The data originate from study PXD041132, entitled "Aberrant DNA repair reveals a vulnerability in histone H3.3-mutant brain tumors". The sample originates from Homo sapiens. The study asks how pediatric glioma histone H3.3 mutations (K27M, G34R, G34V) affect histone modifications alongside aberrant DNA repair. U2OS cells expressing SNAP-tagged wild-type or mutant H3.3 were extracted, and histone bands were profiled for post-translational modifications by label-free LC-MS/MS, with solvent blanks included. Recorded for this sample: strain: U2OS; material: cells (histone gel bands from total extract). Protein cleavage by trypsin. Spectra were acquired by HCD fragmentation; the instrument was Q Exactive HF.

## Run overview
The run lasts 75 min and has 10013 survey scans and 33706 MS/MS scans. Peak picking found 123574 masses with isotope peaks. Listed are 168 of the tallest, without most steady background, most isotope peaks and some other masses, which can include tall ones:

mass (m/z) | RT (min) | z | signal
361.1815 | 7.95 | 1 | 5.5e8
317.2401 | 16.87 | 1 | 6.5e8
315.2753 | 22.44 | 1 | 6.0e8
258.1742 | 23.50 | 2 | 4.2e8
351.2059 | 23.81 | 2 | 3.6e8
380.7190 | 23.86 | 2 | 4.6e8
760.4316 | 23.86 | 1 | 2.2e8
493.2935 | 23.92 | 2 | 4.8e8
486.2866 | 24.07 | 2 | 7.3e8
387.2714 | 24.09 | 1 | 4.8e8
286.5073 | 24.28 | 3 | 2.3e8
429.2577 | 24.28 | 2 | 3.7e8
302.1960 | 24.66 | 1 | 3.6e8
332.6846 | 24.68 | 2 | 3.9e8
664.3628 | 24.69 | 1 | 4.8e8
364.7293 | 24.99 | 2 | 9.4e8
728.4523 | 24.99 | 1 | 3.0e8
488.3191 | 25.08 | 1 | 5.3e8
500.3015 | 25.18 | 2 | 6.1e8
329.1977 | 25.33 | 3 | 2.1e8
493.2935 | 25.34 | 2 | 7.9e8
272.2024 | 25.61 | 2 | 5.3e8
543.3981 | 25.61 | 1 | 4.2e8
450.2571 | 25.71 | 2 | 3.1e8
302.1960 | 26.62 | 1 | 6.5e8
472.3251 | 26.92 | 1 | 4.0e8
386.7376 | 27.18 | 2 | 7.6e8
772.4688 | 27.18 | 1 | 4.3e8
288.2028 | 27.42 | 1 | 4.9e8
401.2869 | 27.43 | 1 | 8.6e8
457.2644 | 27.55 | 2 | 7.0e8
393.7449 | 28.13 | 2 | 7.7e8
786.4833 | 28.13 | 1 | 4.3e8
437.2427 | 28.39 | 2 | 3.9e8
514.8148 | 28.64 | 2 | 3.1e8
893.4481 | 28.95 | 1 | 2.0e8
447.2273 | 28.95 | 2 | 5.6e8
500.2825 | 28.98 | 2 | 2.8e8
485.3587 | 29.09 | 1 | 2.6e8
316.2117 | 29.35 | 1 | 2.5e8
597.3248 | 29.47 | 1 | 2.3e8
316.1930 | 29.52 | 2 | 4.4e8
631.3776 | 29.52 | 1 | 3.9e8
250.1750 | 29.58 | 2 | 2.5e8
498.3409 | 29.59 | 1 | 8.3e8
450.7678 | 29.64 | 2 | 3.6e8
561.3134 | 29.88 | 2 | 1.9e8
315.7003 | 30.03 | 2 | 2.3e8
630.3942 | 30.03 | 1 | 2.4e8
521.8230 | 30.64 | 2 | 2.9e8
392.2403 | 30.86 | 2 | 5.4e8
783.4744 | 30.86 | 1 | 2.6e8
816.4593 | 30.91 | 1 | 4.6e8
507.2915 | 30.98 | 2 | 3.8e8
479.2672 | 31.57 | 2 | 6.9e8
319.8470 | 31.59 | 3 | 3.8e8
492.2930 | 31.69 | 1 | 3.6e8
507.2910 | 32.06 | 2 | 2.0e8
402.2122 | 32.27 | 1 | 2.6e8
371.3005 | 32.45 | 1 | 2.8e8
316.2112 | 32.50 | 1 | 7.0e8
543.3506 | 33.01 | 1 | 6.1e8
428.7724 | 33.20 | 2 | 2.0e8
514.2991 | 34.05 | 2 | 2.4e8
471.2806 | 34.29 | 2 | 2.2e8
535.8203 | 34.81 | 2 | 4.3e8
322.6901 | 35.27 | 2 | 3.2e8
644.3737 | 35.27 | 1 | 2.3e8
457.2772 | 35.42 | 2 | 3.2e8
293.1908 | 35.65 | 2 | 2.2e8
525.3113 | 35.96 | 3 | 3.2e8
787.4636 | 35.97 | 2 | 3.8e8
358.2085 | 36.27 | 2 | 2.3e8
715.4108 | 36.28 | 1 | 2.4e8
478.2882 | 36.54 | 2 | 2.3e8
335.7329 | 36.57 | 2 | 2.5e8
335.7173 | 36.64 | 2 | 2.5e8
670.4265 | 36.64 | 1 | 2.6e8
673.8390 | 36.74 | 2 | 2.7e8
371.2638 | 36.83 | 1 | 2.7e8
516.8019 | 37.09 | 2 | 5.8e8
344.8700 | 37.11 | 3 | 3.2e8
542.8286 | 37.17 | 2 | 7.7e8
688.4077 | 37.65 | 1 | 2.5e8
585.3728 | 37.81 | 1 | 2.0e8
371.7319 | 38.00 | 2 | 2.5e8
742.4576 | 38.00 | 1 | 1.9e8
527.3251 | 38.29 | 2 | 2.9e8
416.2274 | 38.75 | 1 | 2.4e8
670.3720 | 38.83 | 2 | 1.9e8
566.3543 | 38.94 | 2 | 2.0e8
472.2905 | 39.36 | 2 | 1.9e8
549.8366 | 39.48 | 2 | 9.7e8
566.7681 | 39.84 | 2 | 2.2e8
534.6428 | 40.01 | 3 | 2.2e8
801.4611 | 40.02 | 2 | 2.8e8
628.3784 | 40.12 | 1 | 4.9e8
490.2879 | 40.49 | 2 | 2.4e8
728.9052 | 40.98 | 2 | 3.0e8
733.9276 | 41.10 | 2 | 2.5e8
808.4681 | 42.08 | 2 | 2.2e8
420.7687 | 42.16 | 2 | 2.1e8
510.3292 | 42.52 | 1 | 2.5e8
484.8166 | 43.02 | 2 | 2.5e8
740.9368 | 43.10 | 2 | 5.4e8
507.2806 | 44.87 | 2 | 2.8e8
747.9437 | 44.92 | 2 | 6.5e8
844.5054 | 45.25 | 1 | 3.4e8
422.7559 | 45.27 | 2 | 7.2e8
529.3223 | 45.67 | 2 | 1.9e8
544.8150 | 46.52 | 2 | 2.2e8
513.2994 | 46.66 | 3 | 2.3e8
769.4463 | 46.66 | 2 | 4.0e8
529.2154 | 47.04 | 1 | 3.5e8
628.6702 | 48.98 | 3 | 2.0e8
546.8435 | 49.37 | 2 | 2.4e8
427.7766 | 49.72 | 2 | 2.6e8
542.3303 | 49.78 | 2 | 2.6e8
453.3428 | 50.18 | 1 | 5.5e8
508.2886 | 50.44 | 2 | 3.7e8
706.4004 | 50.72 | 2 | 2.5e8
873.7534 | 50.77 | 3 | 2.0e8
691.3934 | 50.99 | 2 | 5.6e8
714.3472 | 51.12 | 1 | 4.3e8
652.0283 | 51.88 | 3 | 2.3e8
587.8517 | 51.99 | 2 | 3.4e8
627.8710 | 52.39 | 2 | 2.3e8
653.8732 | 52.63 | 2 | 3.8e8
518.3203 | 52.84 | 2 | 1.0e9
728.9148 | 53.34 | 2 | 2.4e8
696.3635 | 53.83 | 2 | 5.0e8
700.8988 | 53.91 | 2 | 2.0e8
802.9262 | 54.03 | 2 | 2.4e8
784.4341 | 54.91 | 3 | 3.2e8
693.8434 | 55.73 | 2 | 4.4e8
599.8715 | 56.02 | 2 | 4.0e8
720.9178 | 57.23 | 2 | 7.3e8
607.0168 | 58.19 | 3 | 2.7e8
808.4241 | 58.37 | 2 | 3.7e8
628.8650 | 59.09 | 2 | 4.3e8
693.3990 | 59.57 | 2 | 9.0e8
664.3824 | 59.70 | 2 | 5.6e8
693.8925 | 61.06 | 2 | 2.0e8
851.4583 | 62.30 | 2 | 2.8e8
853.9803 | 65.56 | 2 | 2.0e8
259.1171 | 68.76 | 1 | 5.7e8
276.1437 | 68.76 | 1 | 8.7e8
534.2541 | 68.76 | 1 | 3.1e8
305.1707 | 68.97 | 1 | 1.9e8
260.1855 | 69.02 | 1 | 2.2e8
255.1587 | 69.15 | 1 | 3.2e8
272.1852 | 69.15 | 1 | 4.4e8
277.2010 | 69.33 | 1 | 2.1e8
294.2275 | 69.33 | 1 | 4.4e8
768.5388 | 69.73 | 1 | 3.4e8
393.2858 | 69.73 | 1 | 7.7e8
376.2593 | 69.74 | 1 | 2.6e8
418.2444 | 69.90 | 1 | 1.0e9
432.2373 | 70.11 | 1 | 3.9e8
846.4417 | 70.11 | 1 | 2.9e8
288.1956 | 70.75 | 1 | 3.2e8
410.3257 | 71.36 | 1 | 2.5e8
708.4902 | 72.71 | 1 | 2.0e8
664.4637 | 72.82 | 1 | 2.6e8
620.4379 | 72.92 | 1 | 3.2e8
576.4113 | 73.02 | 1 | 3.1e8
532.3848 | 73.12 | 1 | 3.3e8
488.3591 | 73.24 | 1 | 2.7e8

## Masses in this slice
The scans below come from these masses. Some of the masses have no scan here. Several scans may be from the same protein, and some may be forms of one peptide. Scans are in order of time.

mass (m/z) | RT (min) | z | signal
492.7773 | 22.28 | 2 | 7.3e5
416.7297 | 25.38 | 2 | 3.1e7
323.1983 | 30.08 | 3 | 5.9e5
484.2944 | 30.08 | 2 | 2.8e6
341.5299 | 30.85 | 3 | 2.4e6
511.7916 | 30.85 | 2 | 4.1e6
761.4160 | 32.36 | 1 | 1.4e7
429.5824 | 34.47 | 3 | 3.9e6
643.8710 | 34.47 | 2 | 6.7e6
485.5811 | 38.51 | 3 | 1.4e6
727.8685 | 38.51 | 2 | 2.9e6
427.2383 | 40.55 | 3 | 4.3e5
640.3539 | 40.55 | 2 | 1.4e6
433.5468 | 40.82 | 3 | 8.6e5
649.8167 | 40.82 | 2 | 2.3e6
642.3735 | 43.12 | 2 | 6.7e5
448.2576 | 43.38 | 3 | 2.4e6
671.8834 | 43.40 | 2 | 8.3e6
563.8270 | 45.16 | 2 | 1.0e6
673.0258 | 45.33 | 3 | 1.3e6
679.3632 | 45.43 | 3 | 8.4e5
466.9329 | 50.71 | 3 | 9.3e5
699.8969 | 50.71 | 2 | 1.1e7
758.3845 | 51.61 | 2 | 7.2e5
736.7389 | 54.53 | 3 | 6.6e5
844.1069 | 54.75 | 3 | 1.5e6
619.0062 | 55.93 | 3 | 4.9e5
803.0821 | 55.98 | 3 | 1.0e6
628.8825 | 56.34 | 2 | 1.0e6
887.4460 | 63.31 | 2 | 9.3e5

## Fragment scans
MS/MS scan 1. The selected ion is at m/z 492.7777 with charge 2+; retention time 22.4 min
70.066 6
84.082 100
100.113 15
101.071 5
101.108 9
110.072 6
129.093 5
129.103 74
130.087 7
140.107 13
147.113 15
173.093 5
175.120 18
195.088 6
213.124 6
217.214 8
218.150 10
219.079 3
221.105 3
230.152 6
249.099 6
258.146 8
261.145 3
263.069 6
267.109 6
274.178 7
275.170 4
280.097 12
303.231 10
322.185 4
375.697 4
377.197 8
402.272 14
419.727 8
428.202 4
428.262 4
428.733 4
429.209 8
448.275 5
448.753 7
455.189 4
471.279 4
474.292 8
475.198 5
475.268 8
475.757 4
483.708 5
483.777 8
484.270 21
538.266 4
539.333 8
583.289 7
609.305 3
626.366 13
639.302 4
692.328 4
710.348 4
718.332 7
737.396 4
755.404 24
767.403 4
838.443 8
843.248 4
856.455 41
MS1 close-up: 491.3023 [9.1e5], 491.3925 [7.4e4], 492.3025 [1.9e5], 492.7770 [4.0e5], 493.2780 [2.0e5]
What each peak is: [(84.082, "imm. K-NH3"), (101.108, "a1"), (110.072, "imm. H"), (129.103, "y1-H2O"), (130.087, "y1-NH3"), (147.113, "y1"), (213.124, "b2-NH3"), (218.150, "y2"), (230.152, "b2"), (375.697, "b6-NH3(2+)"), (402.272, "y3"), (419.727, "b7(2+)"), (428.733, "y7(2+)"), (455.189, "int. TESH"), (483.777, "precursor-H2O(2+)"), (484.270, "precursor-NH3(2+)"), (538.266, "int. ESHK(+56.03)"), (539.333, "y4"), (583.289, "b5"), (626.366, "y5"), (737.396, "y6-H2O"), (755.404, "y6"), (767.403, "b6"), (838.443, "b7"), (856.455, "y7")]
Sequences that fit: {"KTESHK(+56.03)AK": "90%"}
Source protein: Histone H2A type 2-C (H2AC20, Q16777)

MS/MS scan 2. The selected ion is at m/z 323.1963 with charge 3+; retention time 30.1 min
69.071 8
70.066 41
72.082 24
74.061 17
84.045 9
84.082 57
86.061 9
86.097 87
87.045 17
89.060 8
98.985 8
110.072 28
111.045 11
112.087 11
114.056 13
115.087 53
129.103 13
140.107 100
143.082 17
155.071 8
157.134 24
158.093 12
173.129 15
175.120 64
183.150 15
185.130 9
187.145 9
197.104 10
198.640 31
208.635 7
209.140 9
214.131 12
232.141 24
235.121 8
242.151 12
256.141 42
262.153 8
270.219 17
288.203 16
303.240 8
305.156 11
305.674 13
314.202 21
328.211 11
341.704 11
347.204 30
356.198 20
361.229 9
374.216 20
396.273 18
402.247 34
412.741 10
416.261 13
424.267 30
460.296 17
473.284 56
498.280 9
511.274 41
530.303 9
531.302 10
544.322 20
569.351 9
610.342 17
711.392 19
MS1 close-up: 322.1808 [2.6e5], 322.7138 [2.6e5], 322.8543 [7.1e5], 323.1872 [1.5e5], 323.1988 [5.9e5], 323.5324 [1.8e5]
What each peak is: [(70.066, "imm. P"), (86.097, "imm. L/I"), (112.087, "imm. R-NH3"), (158.093, "y1-NH3"), (175.120, "y1"), (197.104, "b2-NH3"), (208.635, "y3(2+)"), (214.131, "b2"), (232.141, "y2"), (242.151, "int. IAG"), (396.273, "a4"), (416.261, "y3"), (424.267, "b4"), (473.284, "y4"), (544.322, "y5")]
Sequences that fit: {"GRPIAGK(+56.03)GR": "90%"}
Source protein: Copper chaperone for superoxide dismutase (CCS, O14618)

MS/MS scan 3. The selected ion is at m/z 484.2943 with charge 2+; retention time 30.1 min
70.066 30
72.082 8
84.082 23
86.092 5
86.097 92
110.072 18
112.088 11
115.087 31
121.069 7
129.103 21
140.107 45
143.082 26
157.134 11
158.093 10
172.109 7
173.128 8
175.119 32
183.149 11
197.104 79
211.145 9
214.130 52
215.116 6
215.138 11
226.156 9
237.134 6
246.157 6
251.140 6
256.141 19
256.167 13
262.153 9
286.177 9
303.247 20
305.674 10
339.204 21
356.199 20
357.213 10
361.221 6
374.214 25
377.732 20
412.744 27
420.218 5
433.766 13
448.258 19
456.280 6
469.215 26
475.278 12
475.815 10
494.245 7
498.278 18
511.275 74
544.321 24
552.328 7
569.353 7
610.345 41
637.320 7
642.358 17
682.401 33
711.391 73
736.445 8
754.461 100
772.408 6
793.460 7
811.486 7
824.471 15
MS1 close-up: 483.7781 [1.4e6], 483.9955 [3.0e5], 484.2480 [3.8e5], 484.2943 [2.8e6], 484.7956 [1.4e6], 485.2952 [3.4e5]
The same neutral mass as scan 2, at another charge and at about the same time. The peaks in common include scan 2's b2, y1 and y5.
What each peak is: [(70.066, "imm. P"), (86.097, "imm. L/I"), (112.088, "imm. R-NH3"), (158.093, "y1-NH3"), (175.119, "y1"), (197.104, "b2-NH3"), (214.130, "b2"), (215.116, "y2-NH3"), (339.204, "int. PIAG"), (377.732, "y7(2+)"), (544.321, "y5"), (552.328, "b6"), (736.445, "b7"), (754.461, "y7"), (793.460, "b8")]
Sequences that fit: {"GRPIAGK(+56.03)GR": "90%"}
Source protein: Copper chaperone for superoxide dismutase (CCS, O14618)

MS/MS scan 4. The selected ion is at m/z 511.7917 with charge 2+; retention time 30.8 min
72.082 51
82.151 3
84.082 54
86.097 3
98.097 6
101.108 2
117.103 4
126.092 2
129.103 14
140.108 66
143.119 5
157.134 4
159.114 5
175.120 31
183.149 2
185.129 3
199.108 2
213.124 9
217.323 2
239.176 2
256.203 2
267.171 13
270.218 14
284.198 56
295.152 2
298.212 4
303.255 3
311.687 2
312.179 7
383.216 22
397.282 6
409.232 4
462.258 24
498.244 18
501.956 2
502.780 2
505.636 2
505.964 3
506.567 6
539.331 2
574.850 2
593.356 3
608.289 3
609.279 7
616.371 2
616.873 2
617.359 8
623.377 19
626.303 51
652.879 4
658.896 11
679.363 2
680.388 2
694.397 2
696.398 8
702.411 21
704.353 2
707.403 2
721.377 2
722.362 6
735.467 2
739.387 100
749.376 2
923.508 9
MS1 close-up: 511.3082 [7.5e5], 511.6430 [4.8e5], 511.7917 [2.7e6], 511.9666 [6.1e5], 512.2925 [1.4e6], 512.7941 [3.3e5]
What each peak is: [(72.082, "imm. V"), (86.097, "imm. L/I"), (175.120, "y1"), (256.203, "a2"), (267.171, "b2-NH3"), (270.218, "int. K(+56.03)I-CO"), (284.198, "b2"), (295.152, "y2-NH3"), (298.212, "int. K(+56.03)I"), (312.179, "y2"), (383.216, "y3"), (397.282, "b3"), (462.258, "y7(2+)"), (498.244, "y4"), (608.289, "y5-H2O"), (609.279, "y5-NH3"), (626.303, "y5"), (721.377, "y6-H2O"), (722.362, "y6-NH3"), (739.387, "y6"), (923.508, "y7")]
Sequences that fit: {"VK(+56.03)IQDAHR": "90%"}
Source protein: WD repeat-containing protein 1 (WDR1, O75083)

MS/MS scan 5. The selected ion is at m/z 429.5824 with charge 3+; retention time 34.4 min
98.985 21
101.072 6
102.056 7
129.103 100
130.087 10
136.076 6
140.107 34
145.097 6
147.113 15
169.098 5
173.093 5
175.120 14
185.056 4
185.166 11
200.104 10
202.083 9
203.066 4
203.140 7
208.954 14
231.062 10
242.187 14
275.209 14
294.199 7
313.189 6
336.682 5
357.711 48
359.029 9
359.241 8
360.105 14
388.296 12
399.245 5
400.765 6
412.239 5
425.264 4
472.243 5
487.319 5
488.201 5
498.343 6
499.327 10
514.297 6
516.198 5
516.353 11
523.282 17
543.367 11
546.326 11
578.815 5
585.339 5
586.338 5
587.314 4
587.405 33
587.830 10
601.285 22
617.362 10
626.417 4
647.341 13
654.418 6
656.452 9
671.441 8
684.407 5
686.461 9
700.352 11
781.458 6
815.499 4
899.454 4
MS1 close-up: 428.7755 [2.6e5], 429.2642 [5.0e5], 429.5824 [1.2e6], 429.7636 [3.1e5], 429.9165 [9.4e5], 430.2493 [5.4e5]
What each peak is: [(101.072, "imm. Q"), (102.056, "imm. E"), (129.103, "y1-H2O"), (130.087, "y1-NH3"), (147.113, "y1"), (242.187, "b2"), (275.209, "y2"), (294.199, "y5(2+)"), (313.189, "int. AQL"), (360.105, "int. DDE"), (388.296, "y3"), (472.243, "b4"), (488.201, "int. KDDE"), (498.343, "y4-H2O"), (499.327, "y4-NH3"), (516.353, "y4"), (523.282, "y9(2+)"), (578.815, "y10-NH3(2+)"), (601.285, "b5"), (686.461, "y6"), (700.352, "b6"), (815.499, "y7"), (899.454, "b8")]
Sequences that fit: {"LKDDEVAQLKK": "99%"}
Source protein: L-lactate dehydrogenase B chain (LDHB, P07195)

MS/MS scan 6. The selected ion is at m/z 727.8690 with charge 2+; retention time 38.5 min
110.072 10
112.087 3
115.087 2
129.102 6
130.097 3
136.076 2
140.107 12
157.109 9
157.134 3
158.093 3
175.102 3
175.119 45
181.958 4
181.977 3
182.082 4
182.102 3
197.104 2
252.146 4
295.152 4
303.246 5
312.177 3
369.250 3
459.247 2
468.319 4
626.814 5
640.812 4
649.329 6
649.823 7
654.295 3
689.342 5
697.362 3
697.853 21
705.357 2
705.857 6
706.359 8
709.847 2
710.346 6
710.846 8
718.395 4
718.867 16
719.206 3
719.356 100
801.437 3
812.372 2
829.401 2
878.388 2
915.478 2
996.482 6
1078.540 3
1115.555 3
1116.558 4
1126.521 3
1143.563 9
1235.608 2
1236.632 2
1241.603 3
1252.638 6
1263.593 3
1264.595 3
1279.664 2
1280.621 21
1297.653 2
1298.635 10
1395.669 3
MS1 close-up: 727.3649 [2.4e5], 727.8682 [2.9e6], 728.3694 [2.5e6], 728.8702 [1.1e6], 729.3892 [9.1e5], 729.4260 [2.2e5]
What each peak is: [(110.072, "imm. H"), (112.087, "imm. R-NH3"), (136.076, "imm. Y"), (157.109, "y1-H2O"), (158.093, "y1-NH3"), (175.119, "y1"), (197.104, "b2-NH3"), (295.152, "y2-NH3"), (312.177, "y2"), (459.247, "y3"), (640.812, "b10(2+)"), (649.823, "y10(2+)"), (654.295, "b5"), (718.867, "precursor-H2O(2+)"), (719.356, "precursor-NH3(2+)"), (801.437, "y6"), (812.372, "b7"), (915.478, "y7"), (996.482, "b8"), (1078.540, "y8"), (1126.521, "b9-NH3"), (1143.563, "b9"), (1241.603, "y9"), (1263.593, "b10-NH3"), (1264.595, "b10-NH3+i"), (1280.621, "b10"), (1298.635, "y10")]
Sequences that fit: {"RGYYNGTK(+56.03)FHR": "90%"}
Source protein: Peptidyl-prolyl cis-trans isomerase-like 1 (PPIL1, Q9Y3C6)

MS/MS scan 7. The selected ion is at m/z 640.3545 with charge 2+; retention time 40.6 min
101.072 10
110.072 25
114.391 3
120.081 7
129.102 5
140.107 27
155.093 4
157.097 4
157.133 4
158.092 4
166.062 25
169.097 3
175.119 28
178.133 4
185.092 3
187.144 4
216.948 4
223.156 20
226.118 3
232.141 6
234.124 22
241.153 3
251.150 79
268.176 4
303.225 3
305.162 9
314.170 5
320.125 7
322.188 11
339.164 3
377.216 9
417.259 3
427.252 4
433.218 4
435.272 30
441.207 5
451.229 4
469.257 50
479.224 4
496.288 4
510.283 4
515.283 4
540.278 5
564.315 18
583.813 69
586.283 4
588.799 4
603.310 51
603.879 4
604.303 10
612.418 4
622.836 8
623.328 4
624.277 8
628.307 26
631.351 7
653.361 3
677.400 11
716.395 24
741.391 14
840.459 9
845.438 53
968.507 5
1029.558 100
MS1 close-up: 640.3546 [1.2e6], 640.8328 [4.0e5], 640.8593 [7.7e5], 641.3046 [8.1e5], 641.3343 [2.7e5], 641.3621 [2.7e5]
What each peak is: [(110.072, "imm. H"), (158.092, "y1-NH3"), (175.119, "y1"), (223.156, "a2"), (251.150, "b2"), (314.170, "int. K(+56.03)E"), (322.188, "int. HK(+56.03)"), (377.216, "y3"), (417.259, "b3-H2O"), (427.252, "int. K(+56.03)EI"), (433.218, "int. HK(+56.03)E-H2O"), (435.272, "b3"), (451.229, "int. HK(+56.03)E"), (515.283, "y8(2+)"), (564.315, "b4"), (583.813, "y9(2+)"), (586.283, "y5-NH3"), (603.310, "y5"), (631.351, "precursor-H2O(2+)"), (677.400, "b5"), (716.395, "y6"), (845.438, "y7"), (1029.558, "y8")]
Sequences that fit: {"LHK(+56.03)EIPETTR": "90%"}
Source protein: U4/U6 small nuclear ribonucleoprotein Prp4 (PRPF4, O43172)

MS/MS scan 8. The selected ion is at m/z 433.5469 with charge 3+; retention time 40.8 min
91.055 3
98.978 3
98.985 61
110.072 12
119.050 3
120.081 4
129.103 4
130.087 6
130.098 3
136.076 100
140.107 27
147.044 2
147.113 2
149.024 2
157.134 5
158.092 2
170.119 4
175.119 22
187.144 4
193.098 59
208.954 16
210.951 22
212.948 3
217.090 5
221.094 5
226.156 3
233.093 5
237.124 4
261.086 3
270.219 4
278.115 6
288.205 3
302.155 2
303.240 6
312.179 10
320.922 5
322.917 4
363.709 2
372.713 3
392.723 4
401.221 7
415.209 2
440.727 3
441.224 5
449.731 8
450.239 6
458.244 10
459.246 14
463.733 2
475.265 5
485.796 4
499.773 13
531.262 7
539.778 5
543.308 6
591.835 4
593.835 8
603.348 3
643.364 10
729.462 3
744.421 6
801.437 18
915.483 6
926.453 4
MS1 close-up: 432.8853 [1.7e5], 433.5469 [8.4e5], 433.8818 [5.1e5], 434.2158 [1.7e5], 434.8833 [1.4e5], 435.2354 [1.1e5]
Against scan 6, the neutral mass is about 156.10 Da lighter. Recurring here: that scan's y1, y2, y3, y6 and y7.
What each peak is: [(110.072, "imm. H"), (120.081, "imm. F"), (136.076, "imm. Y"), (158.092, "y1-NH3"), (175.119, "y1"), (193.098, "a2"), (221.094, "b2"), (278.115, "int. YN"), (312.179, "y2"), (363.709, "y5-H2O(2+)"), (372.713, "y5(2+)"), (401.221, "y6(2+)"), (449.731, "y7-NH3(2+)"), (458.244, "y7(2+)"), (459.246, "y3"), (531.262, "y8-NH3(2+)"), (539.778, "y8(2+)"), (643.364, "y4"), (744.421, "y5"), (801.437, "y6"), (915.483, "y7")]
Sequences that fit: {"GYYNGTK(+56.03)FHR": "90%"}
Source protein: Peptidyl-prolyl cis-trans isomerase-like 1 (PPIL1, Q9Y3C6)

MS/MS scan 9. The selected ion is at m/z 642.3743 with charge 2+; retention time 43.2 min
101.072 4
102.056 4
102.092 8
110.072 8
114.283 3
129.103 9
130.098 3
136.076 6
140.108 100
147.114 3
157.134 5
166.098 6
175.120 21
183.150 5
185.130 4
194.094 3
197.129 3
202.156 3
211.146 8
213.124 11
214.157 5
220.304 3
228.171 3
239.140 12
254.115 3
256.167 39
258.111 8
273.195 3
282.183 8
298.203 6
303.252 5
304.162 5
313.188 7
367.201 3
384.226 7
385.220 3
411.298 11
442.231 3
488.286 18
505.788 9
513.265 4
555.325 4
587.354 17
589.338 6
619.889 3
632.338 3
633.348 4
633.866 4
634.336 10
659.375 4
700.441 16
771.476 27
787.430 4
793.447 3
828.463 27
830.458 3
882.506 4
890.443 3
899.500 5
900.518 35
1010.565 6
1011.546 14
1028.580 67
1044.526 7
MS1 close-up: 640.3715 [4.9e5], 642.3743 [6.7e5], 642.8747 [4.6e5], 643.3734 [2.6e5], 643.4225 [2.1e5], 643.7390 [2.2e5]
What each peak is: [(101.072, "imm. Q"), (102.056, "imm. E"), (157.134, "int. AL-CO"), (175.120, "y1"), (185.130, "int. AL"), (228.171, "a2"), (239.140, "b2-NH3"), (256.167, "b2"), (258.111, "int. QE"), (304.162, "y2"), (313.188, "int. K(+56.03)Q"), (367.201, "b3-NH3"), (384.226, "b3"), (442.231, "int. K(+56.03)QE"), (488.286, "y3"), (505.788, "y8-H2O(2+)"), (513.265, "b4"), (587.354, "y4"), (633.866, "precursor-NH3(2+)"), (700.441, "y5"), (771.476, "y6"), (882.506, "y7-H2O"), (900.518, "y7"), (1010.565, "y8-H2O"), (1011.546, "y8-NH3"), (1028.580, "y8")]
Sequences that fit: {"AK(+56.03)QEALVK(+56.03)ER": "90%"}
Source protein: Protein FAM50A (FAM50A, Q14320)

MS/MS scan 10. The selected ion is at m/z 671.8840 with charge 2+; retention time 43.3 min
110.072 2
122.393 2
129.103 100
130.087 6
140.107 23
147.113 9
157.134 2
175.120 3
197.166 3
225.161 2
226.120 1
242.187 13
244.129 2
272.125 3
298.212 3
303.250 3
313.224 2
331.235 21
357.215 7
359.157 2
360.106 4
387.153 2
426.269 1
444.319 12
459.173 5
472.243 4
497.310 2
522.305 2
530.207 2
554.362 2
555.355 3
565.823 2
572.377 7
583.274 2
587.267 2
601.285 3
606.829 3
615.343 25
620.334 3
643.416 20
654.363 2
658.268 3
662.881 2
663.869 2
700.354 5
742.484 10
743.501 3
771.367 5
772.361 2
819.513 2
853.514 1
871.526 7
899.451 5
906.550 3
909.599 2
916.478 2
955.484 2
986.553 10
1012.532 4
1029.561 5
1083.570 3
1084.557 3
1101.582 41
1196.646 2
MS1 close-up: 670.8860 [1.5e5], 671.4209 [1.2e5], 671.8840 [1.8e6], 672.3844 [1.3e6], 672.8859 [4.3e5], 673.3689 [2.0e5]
Relative to scan 5, this peptide measures about 56.03 Da heavier. Shared peaks include scan 5's b2, b4, b5, b6, b8 and y1. Moved by the same mass: scan 5's y2 to 331.235, y3 to 444.319, y4 to 572.377, y6 to 742.484, y7 to 871.526.
What each peak is: [(129.103, "y1-H2O"), (130.087, "y1-NH3"), (147.113, "y1"), (225.161, "b2-NH3"), (242.187, "b2"), (244.129, "int. KD"), (298.212, "int. LK(+56.03)"), (313.224, "y2-H2O"), (331.235, "y2"), (357.215, "b3"), (359.157, "int. KDD"), (360.106, "int. DDE"), (426.269, "int. QLK(+56.03)"), (444.319, "y3"), (459.173, "int. DDEV"), (472.243, "b4"), (497.310, "int. AQLK(+56.03)"), (555.355, "y4-NH3"), (572.377, "y4"), (583.274, "b5-H2O"), (601.285, "b5"), (606.829, "y10-NH3(2+)"), (615.343, "y10(2+)"), (643.416, "y5"), (662.881, "precursor-H2O(2+)"), (700.354, "b6"), (742.484, "y6"), (853.514, "y7-H2O"), (871.526, "y7"), (899.451, "b8"), (986.553, "y8"), (1012.532, "b9"), (1083.570, "y9-H2O"), (1084.557, "y9-NH3"), (1101.582, "y9"), (1196.646, "b10")]
Sequences that fit: {"LKDDEVAQLK(+56.03)K": "90%"}
Source protein: L-lactate dehydrogenase B chain (LDHB, P07195)

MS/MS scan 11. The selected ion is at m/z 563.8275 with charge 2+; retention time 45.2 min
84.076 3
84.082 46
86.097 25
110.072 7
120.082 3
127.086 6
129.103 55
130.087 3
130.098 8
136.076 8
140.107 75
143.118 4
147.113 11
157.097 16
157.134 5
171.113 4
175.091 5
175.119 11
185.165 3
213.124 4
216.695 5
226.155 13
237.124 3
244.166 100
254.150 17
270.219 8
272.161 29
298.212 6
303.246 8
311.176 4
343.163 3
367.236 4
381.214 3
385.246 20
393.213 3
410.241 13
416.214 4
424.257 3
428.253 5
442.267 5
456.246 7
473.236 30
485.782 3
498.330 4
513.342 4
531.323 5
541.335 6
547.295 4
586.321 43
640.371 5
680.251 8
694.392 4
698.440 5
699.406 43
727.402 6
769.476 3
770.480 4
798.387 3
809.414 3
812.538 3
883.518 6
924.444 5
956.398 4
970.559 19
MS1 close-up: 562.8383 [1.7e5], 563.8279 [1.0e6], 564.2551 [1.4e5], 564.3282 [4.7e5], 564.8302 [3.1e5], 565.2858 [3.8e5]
What each peak is: [(84.082, "imm. K-NH3"), (86.097, "imm. L/I"), (129.103, "a2"), (130.087, "y1-NH3"), (143.118, "int. IG-CO"), (147.113, "y1"), (157.097, "b2"), (171.113, "int. IG"), (226.155, "y2-H2O"), (237.124, "y5(2+)"), (244.166, "y2"), (254.150, "int. SK(+56.03)-H2O"), (270.219, "int. K(+56.03)I-CO"), (272.161, "int. SK(+56.03)"), (298.212, "int. K(+56.03)I"), (343.163, "int. IGGD"), (367.236, "int. SK(+56.03)I-H2O"), (385.246, "int. SK(+56.03)I"), (410.241, "b4-H2O"), (416.214, "y4"), (428.253, "b4"), (442.267, "y8(2+)"), (473.236, "y5"), (485.782, "y9(2+)"), (498.330, "int. SK(+56.03)II"), (513.342, "a5"), (541.335, "b5"), (586.321, "y6"), (699.406, "y7"), (970.559, "y9")]
Sequences that fit: {"GVSK(+56.03)IIGGDPK": "90%"}
Source protein: WD repeat-containing protein 1 (WDR1, O75083)

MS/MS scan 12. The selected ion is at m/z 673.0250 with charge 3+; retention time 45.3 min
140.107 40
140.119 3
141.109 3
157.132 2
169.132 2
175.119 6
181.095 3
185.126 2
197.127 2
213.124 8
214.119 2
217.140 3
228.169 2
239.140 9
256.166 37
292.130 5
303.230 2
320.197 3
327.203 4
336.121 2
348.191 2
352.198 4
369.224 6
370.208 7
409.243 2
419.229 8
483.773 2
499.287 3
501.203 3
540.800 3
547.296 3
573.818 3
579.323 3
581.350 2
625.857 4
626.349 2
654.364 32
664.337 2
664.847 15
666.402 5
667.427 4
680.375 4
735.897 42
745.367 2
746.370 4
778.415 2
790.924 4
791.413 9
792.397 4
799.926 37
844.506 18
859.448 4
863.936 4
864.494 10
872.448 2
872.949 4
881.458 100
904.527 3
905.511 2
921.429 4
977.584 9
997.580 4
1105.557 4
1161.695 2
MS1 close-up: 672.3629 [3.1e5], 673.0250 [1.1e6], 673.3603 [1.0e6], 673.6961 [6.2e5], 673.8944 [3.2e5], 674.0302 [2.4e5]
What each peak is: [(175.119, "y1"), (197.127, "int. PV"), (228.169, "a2"), (239.140, "b2-NH3"), (256.166, "b2"), (292.130, "int. YQ"), (320.197, "int. K(+56.03)Y-CO"), (348.191, "int. K(+56.03)Y"), (352.198, "y3-NH3"), (369.224, "y3"), (419.229, "b3"), (540.800, "y10(2+)"), (625.857, "y12(2+)"), (654.364, "y13(2+)"), (735.897, "y14(2+)"), (790.924, "y15-H2O(2+)"), (791.413, "y15-NH3(2+)"), (799.926, "y15(2+)"), (872.448, "y16-H2O(2+)"), (872.949, "y16-NH3(2+)"), (881.458, "y16(2+)")]
Sequences that fit: {"AK(+56.03)YQYGGLNSGRPVTPPR": "90%"}
Source protein: Serine/threonine-protein phosphatase PP1-beta catalytic subunit (PPP1CB, P62140)

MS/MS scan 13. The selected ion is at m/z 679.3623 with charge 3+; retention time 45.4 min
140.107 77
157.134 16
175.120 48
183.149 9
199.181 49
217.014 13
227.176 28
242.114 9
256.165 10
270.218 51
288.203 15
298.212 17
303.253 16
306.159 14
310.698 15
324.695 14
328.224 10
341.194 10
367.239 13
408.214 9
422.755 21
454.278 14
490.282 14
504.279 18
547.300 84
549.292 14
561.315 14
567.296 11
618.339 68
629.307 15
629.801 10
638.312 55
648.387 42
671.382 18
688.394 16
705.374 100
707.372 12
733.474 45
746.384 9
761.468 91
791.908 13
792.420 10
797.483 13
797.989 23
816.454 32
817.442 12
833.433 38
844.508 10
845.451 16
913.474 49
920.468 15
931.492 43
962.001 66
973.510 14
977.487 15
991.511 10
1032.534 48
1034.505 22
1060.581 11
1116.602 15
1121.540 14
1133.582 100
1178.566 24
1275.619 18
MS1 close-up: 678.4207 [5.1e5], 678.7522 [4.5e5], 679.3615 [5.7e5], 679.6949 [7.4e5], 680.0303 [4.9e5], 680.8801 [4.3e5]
What each peak is: [(175.120, "y1"), (183.149, "a2"), (242.114, "int. PGS"), (256.165, "int. AK(+56.03)"), (306.159, "y2"), (324.695, "b6(2+)"), (341.194, "int. PSR"), (408.214, "y7-H2O(2+)"), (454.278, "b4"), (490.282, "y3"), (561.315, "y4"), (618.339, "y5"), (629.307, "y13-H2O(2+)"), (629.801, "y13-NH3(2+)"), (638.312, "y13(2+)"), (648.387, "b6"), (705.374, "y6"), (733.474, "a7"), (761.468, "b7"), (791.908, "y16(2+)"), (833.433, "y7"), (913.474, "y18(2+)"), (920.468, "y8"), (931.492, "b19(2+)"), (962.001, "y19(2+)"), (977.487, "y9"), (1034.505, "y10"), (1121.540, "y11"), (1178.566, "y12"), (1275.619, "y13")]
Sequences that fit: {"LPSRPPLPGSGGSQSGAK(+56.03)MR": "90%"}
Source protein: Protein phosphatase methylesterase 1 (PPME1, Q9Y570)

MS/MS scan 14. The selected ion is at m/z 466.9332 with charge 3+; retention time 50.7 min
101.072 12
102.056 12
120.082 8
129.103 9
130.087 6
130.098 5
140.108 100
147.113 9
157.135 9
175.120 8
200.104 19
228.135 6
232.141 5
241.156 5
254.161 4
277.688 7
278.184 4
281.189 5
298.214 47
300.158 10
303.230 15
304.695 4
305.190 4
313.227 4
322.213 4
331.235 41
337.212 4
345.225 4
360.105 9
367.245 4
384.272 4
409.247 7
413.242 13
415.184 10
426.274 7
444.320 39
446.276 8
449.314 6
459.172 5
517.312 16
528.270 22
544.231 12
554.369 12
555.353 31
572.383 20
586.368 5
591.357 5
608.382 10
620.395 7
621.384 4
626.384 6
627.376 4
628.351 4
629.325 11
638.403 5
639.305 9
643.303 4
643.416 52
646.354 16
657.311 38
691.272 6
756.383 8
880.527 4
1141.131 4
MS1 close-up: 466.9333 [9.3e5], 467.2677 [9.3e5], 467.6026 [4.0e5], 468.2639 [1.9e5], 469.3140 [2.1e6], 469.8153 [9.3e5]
Compared with scan 10, this peptide measures about 56.02 Da heavier. Shared peaks include scan 10's y1, y2, y3, y4 and y5. Shifted by that mass: scan 10's b2 to 298.214, b3 to 413.242, b4 to 528.270, b5 to 657.311, b6 to 756.383.
What each peak is: [(101.072, "imm. Q"), (102.056, "imm. E"), (129.103, "y1-H2O"), (130.087, "y1-NH3"), (147.113, "y1"), (200.104, "int. AQ"), (278.184, "y4-NH3(2+)"), (281.189, "b2-NH3"), (298.214, "b2"), (300.158, "int. K(+56.03)D"), (313.227, "y2-H2O"), (322.213, "y5(2+)"), (331.235, "y2"), (360.105, "int. DDE"), (413.242, "b3"), (415.184, "int. K(+56.03)DD"), (426.274, "int. QLK(+56.03)"), (444.320, "y3"), (459.172, "int. DDEV"), (528.270, "b4"), (544.231, "int. K(+56.03)DDE"), (554.369, "y4-H2O"), (555.353, "y4-NH3"), (572.383, "y4"), (626.384, "y5-NH3"), (639.305, "b5-H2O"), (643.416, "y5"), (657.311, "b5"), (756.383, "b6")]
Sequences that fit: {"LK(+56.03)DDEVAQLK(+56.03)K": "85%"}
Source protein: L-lactate dehydrogenase B chain (LDHB, P07195)

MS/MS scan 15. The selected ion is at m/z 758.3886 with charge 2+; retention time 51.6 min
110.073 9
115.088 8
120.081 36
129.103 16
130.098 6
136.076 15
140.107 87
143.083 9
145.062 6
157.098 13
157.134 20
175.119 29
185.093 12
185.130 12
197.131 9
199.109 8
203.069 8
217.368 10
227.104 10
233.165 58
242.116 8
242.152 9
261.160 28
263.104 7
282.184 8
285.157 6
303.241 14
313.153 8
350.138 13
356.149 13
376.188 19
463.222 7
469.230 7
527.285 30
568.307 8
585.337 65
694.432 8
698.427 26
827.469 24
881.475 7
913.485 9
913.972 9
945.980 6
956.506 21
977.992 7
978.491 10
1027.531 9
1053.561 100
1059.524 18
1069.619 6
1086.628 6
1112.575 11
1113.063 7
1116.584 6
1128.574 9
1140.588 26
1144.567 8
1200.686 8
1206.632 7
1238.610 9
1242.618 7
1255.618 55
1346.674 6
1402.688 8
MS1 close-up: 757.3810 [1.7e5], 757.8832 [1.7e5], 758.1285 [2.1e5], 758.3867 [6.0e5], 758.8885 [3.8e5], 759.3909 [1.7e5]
What each peak is: [(120.081, "imm. F"), (157.098, "int. SP-CO"), (175.119, "y1"), (185.093, "int. SP"), (199.109, "int. PE-CO"), (203.069, "int. DS"), (227.104, "int. PE"), (233.165, "a2"), (261.160, "b2"), (263.104, "int. FD"), (282.184, "int. PK(+56.03)"), (350.138, "int. FDS"), (356.149, "int. PEE"), (376.188, "b3"), (463.222, "b4"), (469.230, "int. PEEL"), (527.285, "y8(2+)"), (568.307, "y4-NH3"), (585.337, "y4"), (698.427, "y5"), (827.469, "y6"), (956.506, "y7"), (1053.561, "y8"), (1140.588, "y9"), (1255.618, "y10"), (1402.688, "y11")]
Sequences that fit: {"IFDSPEELPK(+56.03)ER": "90%"}
Source protein: Nuclear pore complex protein Nup214 (NUP214, P35658)

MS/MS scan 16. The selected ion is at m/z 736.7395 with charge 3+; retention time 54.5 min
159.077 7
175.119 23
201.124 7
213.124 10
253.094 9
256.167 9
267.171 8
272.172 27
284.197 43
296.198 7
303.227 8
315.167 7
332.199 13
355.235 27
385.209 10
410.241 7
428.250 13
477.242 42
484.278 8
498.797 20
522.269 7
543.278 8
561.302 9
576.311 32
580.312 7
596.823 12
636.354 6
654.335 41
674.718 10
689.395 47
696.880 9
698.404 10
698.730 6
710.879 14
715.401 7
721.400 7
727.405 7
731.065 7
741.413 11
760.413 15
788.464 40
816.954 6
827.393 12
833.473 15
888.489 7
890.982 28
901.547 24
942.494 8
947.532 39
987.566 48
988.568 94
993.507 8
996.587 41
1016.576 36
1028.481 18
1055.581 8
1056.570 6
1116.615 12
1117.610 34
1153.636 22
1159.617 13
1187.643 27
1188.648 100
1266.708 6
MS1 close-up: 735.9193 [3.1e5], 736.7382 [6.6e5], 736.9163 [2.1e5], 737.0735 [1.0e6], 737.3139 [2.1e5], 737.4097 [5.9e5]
What each peak is: [(159.077, "a2"), (175.119, "y1"), (253.094, "int. HD"), (315.167, "b3"), (410.241, "b4-H2O"), (428.250, "b4"), (477.242, "y5"), (543.278, "b5"), (576.311, "y6"), (596.823, "b10(2+)"), (654.335, "b11(2+)"), (674.718, "y18(3+)"), (689.395, "y7"), (710.879, "b12(2+)"), (727.405, "b6"), (731.065, "precursor-NH3(3+)"), (741.413, "y14(2+)"), (760.413, "b13(2+)"), (788.464, "y8"), (816.954, "b14(2+)"), (833.473, "y15(2+)"), (890.982, "y16(2+)"), (901.547, "y9"), (942.494, "b8"), (947.532, "y17(2+)"), (1016.576, "y10"), (1055.581, "b9"), (1153.636, "y11"), (1266.708, "y12")]
Sequences that fit: {"DAKLDK(+56.03)SQIHDIVLVGGSTR": "90%"}
Source protein: Heat shock cognate 71 kDa protein (HSPA8, P11142)

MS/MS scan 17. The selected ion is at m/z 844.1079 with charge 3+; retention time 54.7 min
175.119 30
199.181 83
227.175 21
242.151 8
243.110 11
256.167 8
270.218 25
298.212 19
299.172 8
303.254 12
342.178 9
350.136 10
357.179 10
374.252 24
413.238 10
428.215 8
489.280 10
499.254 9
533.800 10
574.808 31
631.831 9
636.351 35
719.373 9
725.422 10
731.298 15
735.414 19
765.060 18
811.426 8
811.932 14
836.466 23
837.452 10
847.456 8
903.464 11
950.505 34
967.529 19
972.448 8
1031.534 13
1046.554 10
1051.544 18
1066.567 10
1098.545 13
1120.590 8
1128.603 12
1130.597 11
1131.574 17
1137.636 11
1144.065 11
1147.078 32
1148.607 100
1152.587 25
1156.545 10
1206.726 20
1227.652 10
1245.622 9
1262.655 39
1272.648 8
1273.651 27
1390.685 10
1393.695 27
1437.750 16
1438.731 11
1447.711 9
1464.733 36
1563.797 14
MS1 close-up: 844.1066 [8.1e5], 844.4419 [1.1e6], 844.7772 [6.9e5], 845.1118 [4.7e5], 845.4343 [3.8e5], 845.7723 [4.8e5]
What each peak is: [(175.119, "y1"), (199.181, "a2"), (227.175, "b2"), (243.110, "int. NQ"), (256.167, "int. AK(+56.03)"), (299.172, "int. K(+56.03)N"), (342.178, "int. NQV"), (357.179, "int. IGDA"), (374.252, "y3"), (489.280, "y4"), (533.800, "b10(2+)"), (574.808, "y10(2+)"), (631.831, "y11(2+)"), (636.351, "y5"), (725.422, "b7"), (735.414, "y6"), (836.466, "y7"), (903.464, "y16(2+)"), (950.505, "y8"), (967.529, "b9"), (1051.544, "y9"), (1066.567, "y19(2+)"), (1120.590, "b11-NH3"), (1130.597, "y10-H2O"), (1131.574, "y10-NH3"), (1137.636, "b11"), (1144.065, "y21-NH3(2+)"), (1148.607, "y10"), (1152.587, "y21(2+)"), (1245.622, "y11-NH3"), (1262.655, "y11"), (1393.695, "y12"), (1447.711, "y13-NH3"), (1464.733, "y13"), (1563.797, "y14")]
Sequences that fit: {"LIGDAAK(+56.03)NQVAMNPTNTVFDAKR": "90%"}
Source protein: Heat shock cognate 71 kDa protein (HSPA8, P11142)

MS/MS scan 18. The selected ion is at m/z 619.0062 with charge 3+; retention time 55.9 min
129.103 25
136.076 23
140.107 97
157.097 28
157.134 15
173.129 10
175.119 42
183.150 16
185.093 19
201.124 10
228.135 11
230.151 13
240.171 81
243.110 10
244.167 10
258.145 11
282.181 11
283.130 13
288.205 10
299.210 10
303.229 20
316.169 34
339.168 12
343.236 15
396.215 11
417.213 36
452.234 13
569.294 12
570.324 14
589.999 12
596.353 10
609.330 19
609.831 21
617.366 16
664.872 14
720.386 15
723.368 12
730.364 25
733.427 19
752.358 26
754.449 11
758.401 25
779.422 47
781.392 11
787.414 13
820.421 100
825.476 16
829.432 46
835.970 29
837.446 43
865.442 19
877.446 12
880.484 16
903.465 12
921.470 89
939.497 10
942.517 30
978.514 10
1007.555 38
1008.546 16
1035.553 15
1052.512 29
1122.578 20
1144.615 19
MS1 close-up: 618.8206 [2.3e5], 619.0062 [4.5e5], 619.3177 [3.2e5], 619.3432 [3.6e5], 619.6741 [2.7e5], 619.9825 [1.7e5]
What each peak is: [(136.076, "imm. Y"), (157.097, "a2"), (175.119, "y1"), (185.093, "b2"), (228.135, "int. GLG"), (589.999, "y15(3+)"), (617.366, "y5"), (664.872, "y11(2+)"), (720.386, "y12-NH3(2+)"), (779.422, "y13(2+)"), (820.421, "y7-NH3"), (835.970, "y14(2+)"), (837.446, "y7"), (1007.555, "y9"), (1144.615, "y10")]
Sequences that fit: {"SPLTQK(+56.03)HGLGYSLLER": "90%"}
Source protein: Helicase MOV-10 (MOV10, Q9HCE1)

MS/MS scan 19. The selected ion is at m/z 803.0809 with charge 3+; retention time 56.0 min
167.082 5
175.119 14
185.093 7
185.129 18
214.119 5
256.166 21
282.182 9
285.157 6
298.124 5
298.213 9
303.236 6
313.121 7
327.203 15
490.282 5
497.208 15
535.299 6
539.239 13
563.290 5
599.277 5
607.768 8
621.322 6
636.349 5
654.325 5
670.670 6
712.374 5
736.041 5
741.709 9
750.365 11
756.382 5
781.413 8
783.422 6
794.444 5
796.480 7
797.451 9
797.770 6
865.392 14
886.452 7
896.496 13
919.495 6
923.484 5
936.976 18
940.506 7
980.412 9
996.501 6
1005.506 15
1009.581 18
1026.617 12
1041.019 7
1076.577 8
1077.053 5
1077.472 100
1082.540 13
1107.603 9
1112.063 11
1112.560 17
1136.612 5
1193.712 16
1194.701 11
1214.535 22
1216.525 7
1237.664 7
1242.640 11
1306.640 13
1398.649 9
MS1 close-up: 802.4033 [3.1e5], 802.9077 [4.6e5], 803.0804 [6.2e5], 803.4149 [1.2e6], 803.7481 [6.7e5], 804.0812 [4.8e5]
What each peak is: [(175.119, "y1"), (185.129, "b2"), (214.119, "int. AAA"), (256.166, "b3"), (298.213, "int. LK(+56.03)"), (327.203, "b4"), (490.282, "y3"), (535.299, "b6"), (539.239, "y8(2+)"), (607.768, "y9(2+)"), (621.322, "y4"), (636.349, "b7"), (741.709, "y18(3+)"), (750.365, "y5"), (756.382, "y11(2+)"), (783.422, "b8"), (865.392, "y6"), (886.452, "y13(2+)"), (896.496, "b9"), (936.976, "y14(2+)"), (980.412, "y7"), (996.501, "y15-H2O(2+)"), (1005.506, "y15(2+)"), (1009.581, "b10"), (1041.019, "y16(2+)"), (1077.472, "y8"), (1112.063, "y18(2+)"), (1112.560, "y18(2+)+i"), (1193.712, "b11"), (1214.535, "y9"), (1398.649, "y10")]
Sequences that fit: {"AIAAAHTFLLK(+56.03)HPDDEMMK(+56.03)R": "90%"}
Source protein: Cartilage-associated protein (CRTAP, O75718)

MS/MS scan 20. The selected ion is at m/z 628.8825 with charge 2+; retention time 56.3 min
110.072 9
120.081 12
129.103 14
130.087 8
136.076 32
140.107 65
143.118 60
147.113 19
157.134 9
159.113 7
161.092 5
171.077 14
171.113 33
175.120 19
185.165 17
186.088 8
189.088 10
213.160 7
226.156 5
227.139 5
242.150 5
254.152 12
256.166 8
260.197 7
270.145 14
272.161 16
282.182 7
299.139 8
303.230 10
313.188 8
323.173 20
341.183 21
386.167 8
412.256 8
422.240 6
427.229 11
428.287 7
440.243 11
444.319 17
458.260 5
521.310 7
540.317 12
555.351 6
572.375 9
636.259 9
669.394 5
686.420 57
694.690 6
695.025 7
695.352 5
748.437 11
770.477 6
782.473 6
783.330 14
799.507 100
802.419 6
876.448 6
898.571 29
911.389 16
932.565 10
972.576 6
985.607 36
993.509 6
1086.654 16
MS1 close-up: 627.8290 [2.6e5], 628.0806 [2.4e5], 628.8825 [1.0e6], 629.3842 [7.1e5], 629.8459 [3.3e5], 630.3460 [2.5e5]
What each peak is: [(129.103, "y1-H2O"), (130.087, "y1-NH3"), (143.118, "a2"), (147.113, "y1"), (161.092, "int. TS-CO"), (171.077, "int. TS-H2O"), (171.113, "b2"), (185.165, "int. VI-CO"), (189.088, "int. TS"), (213.160, "int. VI"), (254.152, "b3-H2O"), (260.197, "y2"), (272.161, "b3"), (313.188, "int. QK(+56.03)"), (341.183, "b4-H2O"), (427.229, "int. NQK(+56.03)"), (444.319, "y3"), (458.260, "b5"), (540.317, "int. INQK(+56.03)"), (555.351, "y4-NH3"), (572.375, "y4"), (669.394, "y5-NH3"), (686.420, "y5"), (782.473, "y6-NH3"), (799.507, "y6"), (898.571, "y7"), (985.607, "y8"), (1086.654, "y9")]
Sequences that fit: {"GLTSVINQK(+56.03)LK": "90%"}
Source protein: L-lactate dehydrogenase B chain (LDHB, P07195)

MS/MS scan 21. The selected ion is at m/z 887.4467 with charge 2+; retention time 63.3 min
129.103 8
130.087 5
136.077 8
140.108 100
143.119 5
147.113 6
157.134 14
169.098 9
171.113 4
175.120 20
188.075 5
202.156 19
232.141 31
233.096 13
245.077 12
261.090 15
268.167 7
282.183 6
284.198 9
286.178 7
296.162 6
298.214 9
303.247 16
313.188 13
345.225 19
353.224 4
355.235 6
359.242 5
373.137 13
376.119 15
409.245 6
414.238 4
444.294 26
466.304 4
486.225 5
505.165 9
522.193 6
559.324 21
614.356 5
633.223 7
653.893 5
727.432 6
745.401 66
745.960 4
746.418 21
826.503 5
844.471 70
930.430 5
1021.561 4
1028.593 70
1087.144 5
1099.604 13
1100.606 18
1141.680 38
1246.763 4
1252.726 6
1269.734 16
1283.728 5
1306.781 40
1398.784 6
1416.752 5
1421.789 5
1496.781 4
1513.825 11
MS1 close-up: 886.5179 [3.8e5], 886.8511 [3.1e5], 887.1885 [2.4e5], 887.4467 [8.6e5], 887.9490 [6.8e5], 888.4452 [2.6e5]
What each peak is: [(143.119, "int. IG-CO"), (171.113, "int. IG"), (175.120, "y1"), (232.141, "y2"), (233.096, "a2"), (245.077, "int. ED"), (261.090, "b2"), (284.198, "int. K(+56.03)V"), (298.214, "int. LK(+56.03)"), (345.225, "y3"), (373.137, "int. DEQ"), (376.119, "b3"), (444.294, "y4"), (486.225, "int. DEQL"), (505.165, "b4"), (559.324, "y5"), (633.223, "b5"), (745.401, "y6"), (844.471, "y7"), (930.430, "b7"), (1028.593, "y8"), (1141.680, "y9"), (1252.726, "y10-NH3"), (1269.734, "y10"), (1398.784, "y11"), (1496.781, "y12-NH3"), (1513.825, "y12")]
Sequences that fit: {"MEDEQLK(+56.03)VWDVIGR": "90%"}
Source protein: Copper chaperone for superoxide dismutase (CCS, O14618)

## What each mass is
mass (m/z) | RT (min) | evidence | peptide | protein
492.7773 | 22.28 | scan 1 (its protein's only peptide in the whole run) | KTESHK(+56.03)AK | H2AC20 (rests on one peptide)
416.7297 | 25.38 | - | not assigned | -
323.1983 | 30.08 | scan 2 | GRPIAGK(+56.03)GR | CCS
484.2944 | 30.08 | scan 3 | GRPIAGK(+56.03)GR | CCS
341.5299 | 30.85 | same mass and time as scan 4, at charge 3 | VK(+56.03)IQDAHR | WDR1
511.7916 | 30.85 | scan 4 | VK(+56.03)IQDAHR | WDR1
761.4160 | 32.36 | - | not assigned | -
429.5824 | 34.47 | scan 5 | LKDDEVAQLKK | LDHB
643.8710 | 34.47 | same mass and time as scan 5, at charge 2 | LKDDEVAQLKK | LDHB
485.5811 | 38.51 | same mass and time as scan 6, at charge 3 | RGYYNGTK(+56.03)FHR | PPIL1
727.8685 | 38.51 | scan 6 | RGYYNGTK(+56.03)FHR | PPIL1
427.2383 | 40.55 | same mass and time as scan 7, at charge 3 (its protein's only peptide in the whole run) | LHK(+56.03)EIPETTR | PRPF4 (rests on one peptide)
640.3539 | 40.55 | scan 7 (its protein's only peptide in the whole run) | LHK(+56.03)EIPETTR | PRPF4 (rests on one peptide)
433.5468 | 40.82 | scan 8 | GYYNGTK(+56.03)FHR | PPIL1
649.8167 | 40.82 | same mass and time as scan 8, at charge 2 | GYYNGTK(+56.03)FHR | PPIL1
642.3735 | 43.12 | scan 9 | AK(+56.03)QEALVK(+56.03)ER | FAM50A
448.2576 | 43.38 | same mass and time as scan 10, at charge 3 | LKDDEVAQLK(+56.03)K | LDHB
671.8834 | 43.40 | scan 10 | LKDDEVAQLK(+56.03)K | LDHB
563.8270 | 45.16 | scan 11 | GVSK(+56.03)IIGGDPK | WDR1
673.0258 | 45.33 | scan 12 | AK(+56.03)YQYGGLNSGRPVTPPR | PPP1CB
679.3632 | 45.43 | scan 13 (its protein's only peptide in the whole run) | LPSRPPLPGSGGSQSGAK(+56.03)MR | PPME1 (rests on one peptide)
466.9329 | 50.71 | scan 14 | LK(+56.03)DDEVAQLK(+56.03)K | LDHB
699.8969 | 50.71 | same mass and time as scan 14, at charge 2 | LK(+56.03)DDEVAQLK(+56.03)K | LDHB
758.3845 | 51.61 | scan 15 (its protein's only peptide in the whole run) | IFDSPEELPK(+56.03)ER | NUP214 (rests on one peptide)
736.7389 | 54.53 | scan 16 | DAKLDK(+56.03)SQIHDIVLVGGSTR | HSPA8
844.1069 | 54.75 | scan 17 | LIGDAAK(+56.03)NQVAMNPTNTVFDAKR | HSPA8
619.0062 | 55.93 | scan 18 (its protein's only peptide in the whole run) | SPLTQK(+56.03)HGLGYSLLER | MOV10 (rests on one peptide)
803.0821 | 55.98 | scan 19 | AIAAAHTFLLK(+56.03)HPDDEMMK(+56.03)R | CRTAP
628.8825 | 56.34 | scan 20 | GLTSVINQK(+56.03)LK | LDHB
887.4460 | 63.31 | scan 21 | MEDEQLK(+56.03)VWDVIGR | CCS

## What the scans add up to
- Scans 2, 3 and 21: 2 peptides of Copper chaperone for superoxide dismutase (CCS, O14618). These scans cover residues 183-196 and 256-264 of its 274 residues.
- Scans 4 and 11: 2 peptides of WD repeat-containing protein 1 (WDR1, O75083). These scans cover residues 18-28 and 568-575 of its 606 residues.
- Scans 5, 10, 14 and 20: 2 peptides of L-lactate dehydrogenase B chain (LDHB, P07195). These scans cover residues 300-319 of its 334 residues.
- Scans 6 and 8: 2 peptides of Peptidyl-prolyl cis-trans isomerase-like 1 (PPIL1, Q9Y3C6). These scans cover residues 45-55 of its 166 residues.
- Scans 16 and 17: 2 peptides of Heat shock cognate 71 kDa protein (HSPA8, P11142). These scans cover residues 50-72 and 323-342 of its 646 residues.